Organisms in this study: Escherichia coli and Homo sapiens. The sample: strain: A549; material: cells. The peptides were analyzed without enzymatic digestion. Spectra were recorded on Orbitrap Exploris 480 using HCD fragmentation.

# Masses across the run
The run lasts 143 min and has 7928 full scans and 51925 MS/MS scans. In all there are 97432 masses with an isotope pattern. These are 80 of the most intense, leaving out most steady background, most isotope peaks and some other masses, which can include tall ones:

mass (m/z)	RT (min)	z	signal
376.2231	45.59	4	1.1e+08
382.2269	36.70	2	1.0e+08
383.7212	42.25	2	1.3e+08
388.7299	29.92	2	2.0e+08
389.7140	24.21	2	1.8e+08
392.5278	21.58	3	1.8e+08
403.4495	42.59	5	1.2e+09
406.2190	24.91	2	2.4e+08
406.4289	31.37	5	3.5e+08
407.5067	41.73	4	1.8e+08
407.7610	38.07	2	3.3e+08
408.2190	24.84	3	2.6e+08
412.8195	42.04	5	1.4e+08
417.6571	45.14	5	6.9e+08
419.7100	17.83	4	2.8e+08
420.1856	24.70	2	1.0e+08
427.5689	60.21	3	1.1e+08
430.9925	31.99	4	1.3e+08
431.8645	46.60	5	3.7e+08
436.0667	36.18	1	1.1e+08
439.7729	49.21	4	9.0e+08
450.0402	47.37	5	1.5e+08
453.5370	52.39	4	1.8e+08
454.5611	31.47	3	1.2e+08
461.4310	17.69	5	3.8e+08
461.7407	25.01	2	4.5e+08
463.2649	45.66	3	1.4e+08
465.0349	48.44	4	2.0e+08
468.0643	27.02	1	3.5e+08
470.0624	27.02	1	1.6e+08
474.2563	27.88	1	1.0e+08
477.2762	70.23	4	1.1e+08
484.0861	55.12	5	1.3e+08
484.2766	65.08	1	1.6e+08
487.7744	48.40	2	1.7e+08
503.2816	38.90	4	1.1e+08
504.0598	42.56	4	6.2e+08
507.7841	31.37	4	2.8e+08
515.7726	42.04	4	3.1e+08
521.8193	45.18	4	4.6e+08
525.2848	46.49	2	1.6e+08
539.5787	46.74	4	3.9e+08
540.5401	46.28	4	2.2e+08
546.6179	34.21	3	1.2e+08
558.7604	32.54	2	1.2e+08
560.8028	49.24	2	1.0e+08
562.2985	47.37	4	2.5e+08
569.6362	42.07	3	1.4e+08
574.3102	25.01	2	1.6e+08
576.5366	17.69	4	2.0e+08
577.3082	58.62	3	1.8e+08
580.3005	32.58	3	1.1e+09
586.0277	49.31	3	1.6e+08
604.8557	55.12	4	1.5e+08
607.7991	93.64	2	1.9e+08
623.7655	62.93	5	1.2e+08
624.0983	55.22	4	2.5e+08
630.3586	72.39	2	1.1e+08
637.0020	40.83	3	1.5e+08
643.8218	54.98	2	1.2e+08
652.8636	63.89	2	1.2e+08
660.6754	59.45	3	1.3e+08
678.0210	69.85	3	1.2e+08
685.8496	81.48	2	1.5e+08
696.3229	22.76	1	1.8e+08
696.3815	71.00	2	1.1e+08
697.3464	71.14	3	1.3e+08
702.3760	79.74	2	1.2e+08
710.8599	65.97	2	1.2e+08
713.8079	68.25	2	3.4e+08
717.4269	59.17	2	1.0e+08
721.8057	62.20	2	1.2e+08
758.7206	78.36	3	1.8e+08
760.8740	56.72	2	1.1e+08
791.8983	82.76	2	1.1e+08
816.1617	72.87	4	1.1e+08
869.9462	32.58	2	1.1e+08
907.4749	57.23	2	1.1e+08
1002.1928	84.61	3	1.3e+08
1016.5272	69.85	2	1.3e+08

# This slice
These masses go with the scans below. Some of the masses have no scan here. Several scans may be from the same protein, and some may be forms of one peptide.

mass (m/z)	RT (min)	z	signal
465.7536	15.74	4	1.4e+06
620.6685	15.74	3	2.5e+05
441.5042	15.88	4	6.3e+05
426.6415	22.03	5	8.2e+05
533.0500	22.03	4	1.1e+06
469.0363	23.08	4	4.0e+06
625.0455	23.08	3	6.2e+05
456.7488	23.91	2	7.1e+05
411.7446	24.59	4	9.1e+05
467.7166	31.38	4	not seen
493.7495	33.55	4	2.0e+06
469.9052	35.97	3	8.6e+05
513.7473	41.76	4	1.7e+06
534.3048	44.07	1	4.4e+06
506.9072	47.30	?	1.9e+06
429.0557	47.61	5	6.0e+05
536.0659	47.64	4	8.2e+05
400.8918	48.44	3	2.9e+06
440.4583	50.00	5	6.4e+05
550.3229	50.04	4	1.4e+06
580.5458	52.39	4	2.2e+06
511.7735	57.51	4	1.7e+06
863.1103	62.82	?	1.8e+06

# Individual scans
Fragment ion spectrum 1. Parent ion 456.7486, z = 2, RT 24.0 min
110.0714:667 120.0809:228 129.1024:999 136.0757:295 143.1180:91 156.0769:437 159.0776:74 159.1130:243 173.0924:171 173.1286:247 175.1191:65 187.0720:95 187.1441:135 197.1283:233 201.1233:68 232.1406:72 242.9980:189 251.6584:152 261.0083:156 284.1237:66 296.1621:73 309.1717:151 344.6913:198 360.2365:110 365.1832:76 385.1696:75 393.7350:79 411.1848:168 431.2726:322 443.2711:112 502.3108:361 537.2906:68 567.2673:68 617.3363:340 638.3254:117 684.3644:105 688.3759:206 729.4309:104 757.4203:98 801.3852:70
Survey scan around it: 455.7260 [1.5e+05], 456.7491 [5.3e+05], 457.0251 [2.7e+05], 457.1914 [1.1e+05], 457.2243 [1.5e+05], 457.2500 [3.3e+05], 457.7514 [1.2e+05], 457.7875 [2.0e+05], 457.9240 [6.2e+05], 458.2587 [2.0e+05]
Best match: [Gln->pyro-Glu]-QLADAAKRG
How sure: confident
Protein: Thymidylate kinase (DTYMK, P23919)
Ion assignments:
  197.1283 a2
  232.1406 y2
  251.6584 y5++
  296.1621 b3
  309.1717 y6++
  344.6913 y7++
  360.2365 y3
  411.1848 b4
  431.2726 y4
  502.3108 y5
  617.3363 y6
  688.3759 y7

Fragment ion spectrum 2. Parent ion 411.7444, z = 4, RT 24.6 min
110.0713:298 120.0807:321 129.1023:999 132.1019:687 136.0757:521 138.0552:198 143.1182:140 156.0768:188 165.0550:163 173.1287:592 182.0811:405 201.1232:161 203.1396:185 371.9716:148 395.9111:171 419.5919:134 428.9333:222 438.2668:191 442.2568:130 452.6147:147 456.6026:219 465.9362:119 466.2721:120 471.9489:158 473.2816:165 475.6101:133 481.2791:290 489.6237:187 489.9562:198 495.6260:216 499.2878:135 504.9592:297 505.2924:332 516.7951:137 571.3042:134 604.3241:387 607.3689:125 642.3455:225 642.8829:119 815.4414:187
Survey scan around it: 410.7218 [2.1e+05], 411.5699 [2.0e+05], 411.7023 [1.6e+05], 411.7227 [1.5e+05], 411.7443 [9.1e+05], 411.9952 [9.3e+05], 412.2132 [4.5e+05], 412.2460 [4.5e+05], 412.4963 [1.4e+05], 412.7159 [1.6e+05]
Best match: RAGKSTQSRKLVEAL
How sure: likely
Protein: Thymidylate kinase (DTYMK, P23919), if the peptide is right
Ion assignments:
  132.1019 y1
  203.1396 y2
  438.2668 b12+++
  481.2791 b13+++
  504.9592 b14+++
  505.2924 b14+++ isotope
  607.3689 b11++

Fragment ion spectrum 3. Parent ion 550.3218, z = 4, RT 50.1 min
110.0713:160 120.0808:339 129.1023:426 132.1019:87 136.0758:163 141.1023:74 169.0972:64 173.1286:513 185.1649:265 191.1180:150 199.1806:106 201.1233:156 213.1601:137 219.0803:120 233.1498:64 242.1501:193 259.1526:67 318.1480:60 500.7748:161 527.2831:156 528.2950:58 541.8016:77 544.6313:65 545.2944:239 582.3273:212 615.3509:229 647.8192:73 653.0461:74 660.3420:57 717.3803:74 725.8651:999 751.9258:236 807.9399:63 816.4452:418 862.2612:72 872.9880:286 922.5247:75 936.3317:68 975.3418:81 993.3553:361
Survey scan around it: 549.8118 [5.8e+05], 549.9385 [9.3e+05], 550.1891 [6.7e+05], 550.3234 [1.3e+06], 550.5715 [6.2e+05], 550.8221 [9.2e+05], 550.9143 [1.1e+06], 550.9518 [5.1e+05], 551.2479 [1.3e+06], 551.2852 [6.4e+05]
Best match: GALIVLEGVDRAGKSTQSRKL
How sure: probable
Protein: Thymidylate kinase (DTYMK, P23919)
Ion assignments:
  132.1019 y1
  242.1501 b3
  544.6313 y15+++
  582.3273 y16+++
  615.3509 y17+++
  653.0461 y18+++
  751.9258 y14++
  807.9399 y15-NH3++
  816.4452 y15++
  872.9880 y16++
  922.5247 y17++

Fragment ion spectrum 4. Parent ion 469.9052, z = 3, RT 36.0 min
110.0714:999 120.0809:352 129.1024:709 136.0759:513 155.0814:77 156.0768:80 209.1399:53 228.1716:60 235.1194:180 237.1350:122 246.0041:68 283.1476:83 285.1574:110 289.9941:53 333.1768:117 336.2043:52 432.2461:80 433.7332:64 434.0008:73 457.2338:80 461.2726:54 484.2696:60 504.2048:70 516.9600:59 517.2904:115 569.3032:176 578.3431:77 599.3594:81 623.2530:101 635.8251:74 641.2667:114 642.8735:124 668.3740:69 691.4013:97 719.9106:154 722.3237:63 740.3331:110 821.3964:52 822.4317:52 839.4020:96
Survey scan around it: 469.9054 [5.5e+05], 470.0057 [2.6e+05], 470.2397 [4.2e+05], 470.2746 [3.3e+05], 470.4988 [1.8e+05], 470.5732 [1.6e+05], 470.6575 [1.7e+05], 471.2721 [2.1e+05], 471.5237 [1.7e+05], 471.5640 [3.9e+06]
Best match: HPGSFDVVHVKDA
How sure: confident
Protein: Small ribosomal subunit protein eS4, X isoform (RPS4X, P62701) (or a close relative)
Ion assignments:
  110.0714 imm(H)
  120.0809 imm(F)
  155.0814 internal PG
  209.1399 internal VH-CO
  228.1716 internal VK
  235.1194 b2
  237.1350 internal VH
  285.1574 y5++
  333.1768 y3
  336.2043 internal VVH
  432.2461 y4
  569.3032 y5
  623.2530 b6-H2O
  635.8251 y12++
  641.2667 b6
  668.3740 y6
  722.3237 b7-H2O
  740.3331 b7
  821.3964 b8-H2O
  839.4020 b8

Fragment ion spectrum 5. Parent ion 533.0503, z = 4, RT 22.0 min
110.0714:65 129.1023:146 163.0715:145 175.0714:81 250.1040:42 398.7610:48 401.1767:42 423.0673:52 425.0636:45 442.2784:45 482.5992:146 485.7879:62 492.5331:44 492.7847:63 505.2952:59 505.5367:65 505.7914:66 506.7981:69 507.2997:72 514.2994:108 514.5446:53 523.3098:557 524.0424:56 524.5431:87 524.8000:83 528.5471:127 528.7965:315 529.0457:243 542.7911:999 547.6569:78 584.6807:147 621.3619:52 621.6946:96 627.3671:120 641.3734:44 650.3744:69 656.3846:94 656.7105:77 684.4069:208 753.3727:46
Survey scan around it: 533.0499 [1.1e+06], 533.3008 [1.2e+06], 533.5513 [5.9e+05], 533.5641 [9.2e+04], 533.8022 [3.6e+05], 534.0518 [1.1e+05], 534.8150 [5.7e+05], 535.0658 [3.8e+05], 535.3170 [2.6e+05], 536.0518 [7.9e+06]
Best match: RLTIAEERDKRLAAKQSSG
How sure: probable
Protein: Small ribosomal subunit protein eS4, X isoform (RPS4X, P62701) (or a close relative)
Ion assignments:
  163.0715 y2
  175.0714 internal SS
  250.1040 y3
  401.1767 internal ERD
  482.5992 y13+++
  523.3098 y10++
  528.5471 precursor-H2O++++
  528.7965 precursor-NH3++++
  529.0457 precursor-NH3++++ isotope
  542.7911 b9++
  584.6807 b15+++
  627.3671 b16+++
  684.4069 b6

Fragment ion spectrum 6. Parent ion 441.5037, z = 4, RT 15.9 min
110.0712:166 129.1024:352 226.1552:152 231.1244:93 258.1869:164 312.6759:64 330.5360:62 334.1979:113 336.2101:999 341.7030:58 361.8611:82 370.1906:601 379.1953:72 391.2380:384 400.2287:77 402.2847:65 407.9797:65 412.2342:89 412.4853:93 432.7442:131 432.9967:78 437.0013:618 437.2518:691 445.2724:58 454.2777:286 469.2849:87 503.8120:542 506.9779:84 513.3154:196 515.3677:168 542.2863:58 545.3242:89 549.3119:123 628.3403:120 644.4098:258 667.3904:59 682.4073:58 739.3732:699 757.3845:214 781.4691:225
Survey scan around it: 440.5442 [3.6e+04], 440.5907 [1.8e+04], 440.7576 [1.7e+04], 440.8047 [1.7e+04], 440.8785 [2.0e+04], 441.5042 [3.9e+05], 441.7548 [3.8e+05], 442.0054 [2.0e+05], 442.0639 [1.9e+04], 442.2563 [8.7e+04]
Best match: EDIKRDPKHEIRKV
How sure: confident
Protein: Sulfotransferase 1C2 (SULT1C2, O00338)
Ion assignments:
  110.0712 imm(H)
  226.1552 internal PK
  258.1869 y4++
  312.6759 b5-H2O++
  336.2101 y8+++
  370.1906 b6-H2O++
  379.1953 b6++
  391.2380 y6++
  400.2287 internal KRD
  402.2847 y3
  437.0013 precursor-H2O++++
  437.2518 precursor-NH3++++
  469.2849 y11+++
  503.8120 y8++
  506.9779 y12+++
  513.3154 internal DIKR
  515.3677 y4
  545.3242 y13+++
  549.3119 b13+++
  644.4098 y5
  739.3732 b6-H2O
  757.3845 b6
  781.4691 y6

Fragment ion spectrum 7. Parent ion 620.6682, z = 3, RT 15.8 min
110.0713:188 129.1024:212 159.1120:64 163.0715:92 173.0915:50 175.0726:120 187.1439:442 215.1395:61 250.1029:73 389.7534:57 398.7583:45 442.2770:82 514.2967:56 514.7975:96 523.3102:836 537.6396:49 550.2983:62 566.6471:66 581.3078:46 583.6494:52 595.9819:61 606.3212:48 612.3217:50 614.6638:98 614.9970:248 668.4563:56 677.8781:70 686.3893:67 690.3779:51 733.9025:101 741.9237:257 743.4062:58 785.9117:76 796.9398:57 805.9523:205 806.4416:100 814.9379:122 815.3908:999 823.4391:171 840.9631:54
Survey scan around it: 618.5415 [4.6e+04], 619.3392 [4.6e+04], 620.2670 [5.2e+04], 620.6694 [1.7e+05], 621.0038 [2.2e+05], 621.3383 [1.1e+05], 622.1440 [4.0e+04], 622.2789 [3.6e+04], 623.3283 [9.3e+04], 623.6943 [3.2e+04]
Against scan 5, this peptide measures about 269.19 Da lighter. The peaks in common include that scan's y2, y3 and y10++.
Best match: TIAEERDKRLAAKQSSG
How sure: probable
Protein: Small ribosomal subunit protein eS4, X isoform (RPS4X, P62701) (or a close relative)
Ion assignments:
  163.0715 y2
  175.0726 internal SS
  187.1439 a2
  215.1395 b2
  250.1029 y3
  514.7975 y10-NH3++
  523.3102 y10++
  550.2983 b9++
  614.6638 precursor-H2O+++
  614.9970 precursor-NH3+++
  677.8781 b12++
  741.9237 b13++
  743.4062 y8-H2O
  805.9523 b14++
  815.3908 b7
  823.4391 y15++
  840.9631 b15-NH3++

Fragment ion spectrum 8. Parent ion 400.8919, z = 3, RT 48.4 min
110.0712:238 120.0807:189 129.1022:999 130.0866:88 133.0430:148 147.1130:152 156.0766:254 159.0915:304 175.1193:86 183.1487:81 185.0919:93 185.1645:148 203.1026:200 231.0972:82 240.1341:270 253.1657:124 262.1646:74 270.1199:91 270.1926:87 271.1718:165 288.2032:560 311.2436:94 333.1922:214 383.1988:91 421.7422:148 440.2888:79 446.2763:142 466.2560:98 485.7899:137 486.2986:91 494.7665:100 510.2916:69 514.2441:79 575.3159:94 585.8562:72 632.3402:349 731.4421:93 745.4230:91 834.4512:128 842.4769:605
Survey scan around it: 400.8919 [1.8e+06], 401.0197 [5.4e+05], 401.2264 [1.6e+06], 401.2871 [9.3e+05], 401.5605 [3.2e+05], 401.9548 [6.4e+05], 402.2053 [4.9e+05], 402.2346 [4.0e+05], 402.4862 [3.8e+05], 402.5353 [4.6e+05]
Best match: TEKPLGELWK
How sure: confident
Protein: Thymidylate kinase (DTYMK, P23919)
Ion assignments:
  129.1022 y1-H2O
  130.0866 y1-NH3
  147.1130 y1
  159.0915 imm(W)
  203.1026 a2
  231.0972 b2
  333.1922 y2
  421.7422 y7++
  446.2763 y3
  485.7899 y8++
  510.2916 internal PLGEL
  575.3159 y4
  632.3402 y5
  745.4230 y6
  842.4769 y7

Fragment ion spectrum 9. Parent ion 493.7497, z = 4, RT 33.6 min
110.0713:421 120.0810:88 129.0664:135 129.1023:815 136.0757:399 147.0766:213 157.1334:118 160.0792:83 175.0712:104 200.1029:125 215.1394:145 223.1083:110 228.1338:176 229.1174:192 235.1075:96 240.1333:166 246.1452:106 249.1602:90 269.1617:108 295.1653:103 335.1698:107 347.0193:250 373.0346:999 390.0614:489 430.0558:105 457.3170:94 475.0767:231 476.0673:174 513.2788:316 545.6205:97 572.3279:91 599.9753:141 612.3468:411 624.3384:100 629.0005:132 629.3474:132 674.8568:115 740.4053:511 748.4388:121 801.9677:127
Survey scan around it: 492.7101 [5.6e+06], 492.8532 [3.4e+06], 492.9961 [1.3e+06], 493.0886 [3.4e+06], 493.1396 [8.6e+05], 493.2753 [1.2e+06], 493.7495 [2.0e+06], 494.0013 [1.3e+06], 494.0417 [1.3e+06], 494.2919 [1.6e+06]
Best match: SSYLQKKSDVEDHSVHL
How sure: probable
Protein: Thymidylate kinase (DTYMK, P23919)
Ion assignments:
  110.0713 imm(H)
  136.0757 imm(Y)
  147.0766 a2
  175.0712 b2
  228.1338 y4++
  269.1617 y2
  545.6205 y14+++
  599.9753 y15+++

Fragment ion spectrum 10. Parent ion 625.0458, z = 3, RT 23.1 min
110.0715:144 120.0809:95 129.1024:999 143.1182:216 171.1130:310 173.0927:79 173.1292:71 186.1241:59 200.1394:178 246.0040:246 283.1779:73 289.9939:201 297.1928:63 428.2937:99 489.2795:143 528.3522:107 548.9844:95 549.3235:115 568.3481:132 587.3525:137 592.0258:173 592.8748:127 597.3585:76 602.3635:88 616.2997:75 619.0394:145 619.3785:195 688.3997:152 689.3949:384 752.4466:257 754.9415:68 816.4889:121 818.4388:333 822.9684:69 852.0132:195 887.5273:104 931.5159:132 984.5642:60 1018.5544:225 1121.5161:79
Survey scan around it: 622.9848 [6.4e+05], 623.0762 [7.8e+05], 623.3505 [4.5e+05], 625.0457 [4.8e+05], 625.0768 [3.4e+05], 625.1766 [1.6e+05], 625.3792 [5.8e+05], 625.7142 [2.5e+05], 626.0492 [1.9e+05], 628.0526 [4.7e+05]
Best match: VAAKKTKKSLESINSRL
How sure: confident
Protein: Large ribosomal subunit protein eL30 (RPL30, P62888)
Ion assignments:
  143.1182 a2
  171.1130 b2
  200.1394 internal AK
  428.2937 b8++
  489.2795 y4
  528.3522 b10++
  568.3481 y15+++
  592.0258 y16+++
  592.8748 b11++
  602.3635 y5
  619.0394 precursor-H2O+++
  619.3785 precursor-H2O+++ isotope
  688.3997 y12++
  689.3949 y6
  752.4466 y13++
  816.4889 y14++
  818.4388 y7
  852.0132 y15++
  887.5273 y16++
  931.5159 y8
  1018.5544 y9

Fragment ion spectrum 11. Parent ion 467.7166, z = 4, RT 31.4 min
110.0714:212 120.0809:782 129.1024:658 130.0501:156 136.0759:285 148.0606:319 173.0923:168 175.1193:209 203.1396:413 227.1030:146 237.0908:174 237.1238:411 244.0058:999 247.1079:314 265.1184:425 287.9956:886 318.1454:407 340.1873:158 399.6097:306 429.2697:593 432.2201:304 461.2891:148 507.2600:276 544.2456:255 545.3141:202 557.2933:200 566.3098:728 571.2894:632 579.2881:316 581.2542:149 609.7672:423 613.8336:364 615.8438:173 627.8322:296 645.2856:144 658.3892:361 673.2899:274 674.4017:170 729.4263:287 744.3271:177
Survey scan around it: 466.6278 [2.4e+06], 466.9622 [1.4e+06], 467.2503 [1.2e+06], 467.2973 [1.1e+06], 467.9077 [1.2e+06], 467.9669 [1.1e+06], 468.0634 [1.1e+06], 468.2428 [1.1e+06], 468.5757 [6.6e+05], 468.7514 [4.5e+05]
Best match: GAFGHERYENGAFQER
How sure: probable
Protein: Thymidylate kinase (DTYMK, P23919)
Ion assignments:
  110.0714 imm(H)
  120.0809 imm(F)
  136.0759 imm(Y)
  175.1193 y1
  432.2201 y3
  579.2881 y4
  581.2542 b10++
  609.7672 b11++
  645.2856 b12++
Probable second peptide in the scan: SARNDEALRQLE, 3+, precursor 467.91. Ions: y1 148.0606, b5 544.2456, y5 658.3892, b6 673.2899, y6 729.4263, b7 744.3271

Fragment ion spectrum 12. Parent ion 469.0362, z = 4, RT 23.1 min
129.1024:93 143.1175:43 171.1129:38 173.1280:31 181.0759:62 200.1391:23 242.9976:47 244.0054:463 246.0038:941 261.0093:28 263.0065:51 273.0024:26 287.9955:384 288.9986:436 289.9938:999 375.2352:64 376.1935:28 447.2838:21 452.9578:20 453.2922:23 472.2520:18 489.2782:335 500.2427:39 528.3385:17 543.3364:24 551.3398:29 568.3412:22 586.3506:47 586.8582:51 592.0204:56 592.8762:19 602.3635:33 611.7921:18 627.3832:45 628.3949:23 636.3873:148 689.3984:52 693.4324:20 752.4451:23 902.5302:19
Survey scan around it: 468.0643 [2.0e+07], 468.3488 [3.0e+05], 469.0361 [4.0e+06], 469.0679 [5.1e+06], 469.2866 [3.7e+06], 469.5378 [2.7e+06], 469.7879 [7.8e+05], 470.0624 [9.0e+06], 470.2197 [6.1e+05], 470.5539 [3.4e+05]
The same neutral mass as scan 10, at another charge and at about the same time. Shared peaks include that scan's b2, b11++, y4, y5, y6, y13++, y15+++ and y16+++.
Best match: VAAKKTKKSLESINSRL
How sure: probable
Protein: Large ribosomal subunit protein eL30 (RPL30, P62888)
Ion assignments:
  143.1175 a2
  171.1129 b2
  375.2352 y3
  472.2520 y4-NH3
  489.2782 y4
  568.3412 y15+++
  592.0204 y16+++
  592.8762 b11++
  602.3635 y5
  627.3832 b12-H2O++
  636.3873 b12++
  689.3984 y6
  752.4451 y13++

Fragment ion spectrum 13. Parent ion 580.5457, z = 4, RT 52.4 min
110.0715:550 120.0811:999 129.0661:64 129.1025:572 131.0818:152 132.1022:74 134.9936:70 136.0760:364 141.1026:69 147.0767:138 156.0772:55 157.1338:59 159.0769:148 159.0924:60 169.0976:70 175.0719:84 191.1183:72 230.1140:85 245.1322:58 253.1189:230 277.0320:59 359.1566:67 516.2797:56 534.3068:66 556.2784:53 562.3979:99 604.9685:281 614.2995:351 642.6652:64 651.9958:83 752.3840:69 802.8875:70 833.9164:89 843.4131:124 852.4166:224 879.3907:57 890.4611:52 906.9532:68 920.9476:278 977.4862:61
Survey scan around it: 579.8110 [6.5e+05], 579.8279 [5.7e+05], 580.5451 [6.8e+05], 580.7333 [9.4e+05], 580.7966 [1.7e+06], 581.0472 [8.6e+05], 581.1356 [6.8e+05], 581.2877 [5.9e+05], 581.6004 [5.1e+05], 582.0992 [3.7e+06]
Best match: SSYLQKKSDVEDHSVHLLFS
How sure: probable
Protein: Thymidylate kinase (DTYMK, P23919)
Ion assignments:
  110.0715 imm(H)
  120.0811 imm(F)
  136.0760 imm(Y)
  147.0767 a2
  175.0719 b2
  253.1189 y2
  614.2995 b16+++
  651.9958 b17+++
  802.8875 b14++
  843.4131 b15-H2O++
  852.4166 b15++
  920.9476 b16++
  977.4862 b17++

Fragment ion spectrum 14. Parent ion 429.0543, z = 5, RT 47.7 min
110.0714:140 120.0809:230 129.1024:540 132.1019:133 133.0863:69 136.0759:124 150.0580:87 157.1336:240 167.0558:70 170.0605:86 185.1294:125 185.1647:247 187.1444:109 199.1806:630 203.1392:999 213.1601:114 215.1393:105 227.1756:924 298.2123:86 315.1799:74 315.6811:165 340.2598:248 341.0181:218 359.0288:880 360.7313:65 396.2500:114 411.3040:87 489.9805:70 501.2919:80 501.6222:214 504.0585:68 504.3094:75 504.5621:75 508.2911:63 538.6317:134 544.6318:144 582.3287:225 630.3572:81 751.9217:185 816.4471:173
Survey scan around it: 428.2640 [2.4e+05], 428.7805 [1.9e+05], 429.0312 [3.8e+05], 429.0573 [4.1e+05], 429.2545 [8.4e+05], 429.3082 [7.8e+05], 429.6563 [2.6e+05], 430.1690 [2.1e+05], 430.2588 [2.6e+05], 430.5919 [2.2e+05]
Against scan 3, the neutral mass is about 57.02 Da lighter. Shared peaks include scan 3's y1, y14++, y15++, y15+++ and y16+++. Shifted by that mass: scan 3's b3 to 185.1294 (b2 here).
Best match: ALIVLEGVDRAGKSTQSRKL
How sure: probable
Protein: Thymidylate kinase (DTYMK, P23919)
Ion assignments:
  132.1019 y1
  157.1336 a2
  185.1294 b2
  298.2123 b3
  501.6222 y14+++
  544.6318 y15+++
  582.3287 y16+++
  751.9217 y14++
  816.4471 y15++

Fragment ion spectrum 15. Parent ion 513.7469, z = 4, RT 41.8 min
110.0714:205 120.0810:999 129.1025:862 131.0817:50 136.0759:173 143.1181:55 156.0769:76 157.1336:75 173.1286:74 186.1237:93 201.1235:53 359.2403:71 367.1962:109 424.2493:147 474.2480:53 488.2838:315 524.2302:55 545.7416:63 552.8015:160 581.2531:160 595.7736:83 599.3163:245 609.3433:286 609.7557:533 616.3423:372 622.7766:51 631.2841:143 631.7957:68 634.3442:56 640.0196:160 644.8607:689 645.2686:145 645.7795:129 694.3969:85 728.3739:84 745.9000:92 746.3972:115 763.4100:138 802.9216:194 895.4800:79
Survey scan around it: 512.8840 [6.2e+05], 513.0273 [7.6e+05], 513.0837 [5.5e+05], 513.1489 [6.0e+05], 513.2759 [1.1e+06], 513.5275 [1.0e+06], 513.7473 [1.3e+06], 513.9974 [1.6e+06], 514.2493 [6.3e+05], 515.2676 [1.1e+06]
Relative to scan 11, this peptide measures about 184.12 Da heavier. Shared peaks include scan 11's b10++. Shifted by that mass: that scan's y1 to 359.2403 (y3 here), y3 to 616.3423 (y5 here), y4 to 763.4100 (y6 here).
Best match: GAFGHERYENGAFQERAL
How sure: probable
Protein: Thymidylate kinase (DTYMK, P23919)
Ion assignments:
  110.0714 imm(H)
  120.0810 imm(F)
  136.0759 imm(Y)
  359.2403 y3
  488.2838 y4
  524.2302 b9++
  581.2531 b10++
  599.3163 y5-NH3
  616.3423 y5
  763.4100 y6

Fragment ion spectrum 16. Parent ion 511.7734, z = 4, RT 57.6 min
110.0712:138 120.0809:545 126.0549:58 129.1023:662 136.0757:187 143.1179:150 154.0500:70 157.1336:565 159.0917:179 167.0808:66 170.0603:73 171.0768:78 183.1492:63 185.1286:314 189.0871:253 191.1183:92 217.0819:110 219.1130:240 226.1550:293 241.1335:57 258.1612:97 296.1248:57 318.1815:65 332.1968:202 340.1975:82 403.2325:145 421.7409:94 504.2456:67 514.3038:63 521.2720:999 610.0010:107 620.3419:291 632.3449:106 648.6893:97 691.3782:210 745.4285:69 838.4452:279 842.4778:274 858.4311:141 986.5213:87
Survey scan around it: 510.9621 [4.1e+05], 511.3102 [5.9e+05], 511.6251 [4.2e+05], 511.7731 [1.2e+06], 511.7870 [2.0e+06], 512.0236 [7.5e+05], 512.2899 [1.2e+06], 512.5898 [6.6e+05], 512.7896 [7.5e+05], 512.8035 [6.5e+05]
Relative to scan 8, this peptide measures about 843.41 Da heavier. Shared peaks include scan 8's y5, y6, y7 and y7++.
Best match: SEDAIRTATEKPLGELWK
How sure: possible
Protein: Thymidylate kinase (DTYMK, P23919), if the peptide is right
Ion assignments:
  129.1023 y1-H2O
  159.0917 imm(W)
  189.0871 a2
  217.0819 b2
  421.7409 y7++
  610.0010 y16+++
  632.3449 y5
  745.4285 y6
  842.4778 y7
Probable second peptide in the scan: ALFAVPKNY, 2+, precursor 511.79. Ions: b2 185.1286, y2 296.1248, b3 332.1968, b4 403.2325, y4 521.2720, y5 620.3419, y6 691.3782, y7 838.4452

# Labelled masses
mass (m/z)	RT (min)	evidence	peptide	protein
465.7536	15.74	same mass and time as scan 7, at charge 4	TIAEERDKRLAAKQSSG	RPS4X (or a close relative)
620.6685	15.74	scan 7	TIAEERDKRLAAKQSSG	RPS4X (or a close relative)
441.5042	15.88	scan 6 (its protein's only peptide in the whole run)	EDIKRDPKHEIRKV	SULT1C2 (rests on one peptide)
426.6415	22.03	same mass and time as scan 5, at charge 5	RLTIAEERDKRLAAKQSSG	RPS4X (or a close relative)
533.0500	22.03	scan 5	RLTIAEERDKRLAAKQSSG	RPS4X (or a close relative)
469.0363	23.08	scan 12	VAAKKTKKSLESINSRL	RPL30
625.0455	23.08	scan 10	VAAKKTKKSLESINSRL	RPL30
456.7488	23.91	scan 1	[Gln->pyro-Glu]-QLADAAKRG	DTYMK
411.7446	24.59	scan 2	RAGKSTQSRKLVEAL (uncertain)	DTYMK, if the peptide is right
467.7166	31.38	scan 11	GAFGHERYENGAFQER	DTYMK
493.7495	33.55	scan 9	SSYLQKKSDVEDHSVHL	DTYMK
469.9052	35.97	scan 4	HPGSFDVVHVKDA	RPS4X (or a close relative)
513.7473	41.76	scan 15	GAFGHERYENGAFQERAL	DTYMK
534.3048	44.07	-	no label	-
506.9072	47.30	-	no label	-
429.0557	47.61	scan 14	ALIVLEGVDRAGKSTQSRKL	DTYMK
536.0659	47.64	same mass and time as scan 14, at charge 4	ALIVLEGVDRAGKSTQSRKL	DTYMK
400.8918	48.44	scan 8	TEKPLGELWK	DTYMK
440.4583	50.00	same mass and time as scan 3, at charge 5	GALIVLEGVDRAGKSTQSRKL	DTYMK
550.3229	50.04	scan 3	GALIVLEGVDRAGKSTQSRKL	DTYMK
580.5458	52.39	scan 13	SSYLQKKSDVEDHSVHLLFS	DTYMK
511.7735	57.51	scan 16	SEDAIRTATEKPLGELWK (uncertain)	DTYMK, if the peptide is right
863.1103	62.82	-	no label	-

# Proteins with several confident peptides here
- Scans 1, 3, 8, 9, 11, 13, 14 and 15: 8 peptides of Thymidylate kinase (DTYMK, P23919). These scans cover residues 6-26, 54-73, 136-161 and 203-212 of its 212 residues. Scans 2 and 16 may belong here too.
- Scans 4, 5 and 7: 3 peptides of Small ribosomal subunit protein eS4, X isoform (RPS4X, P62701). These scans cover residues 201-213 and 245-263 of its 263 residues. Each could also come from a close relative.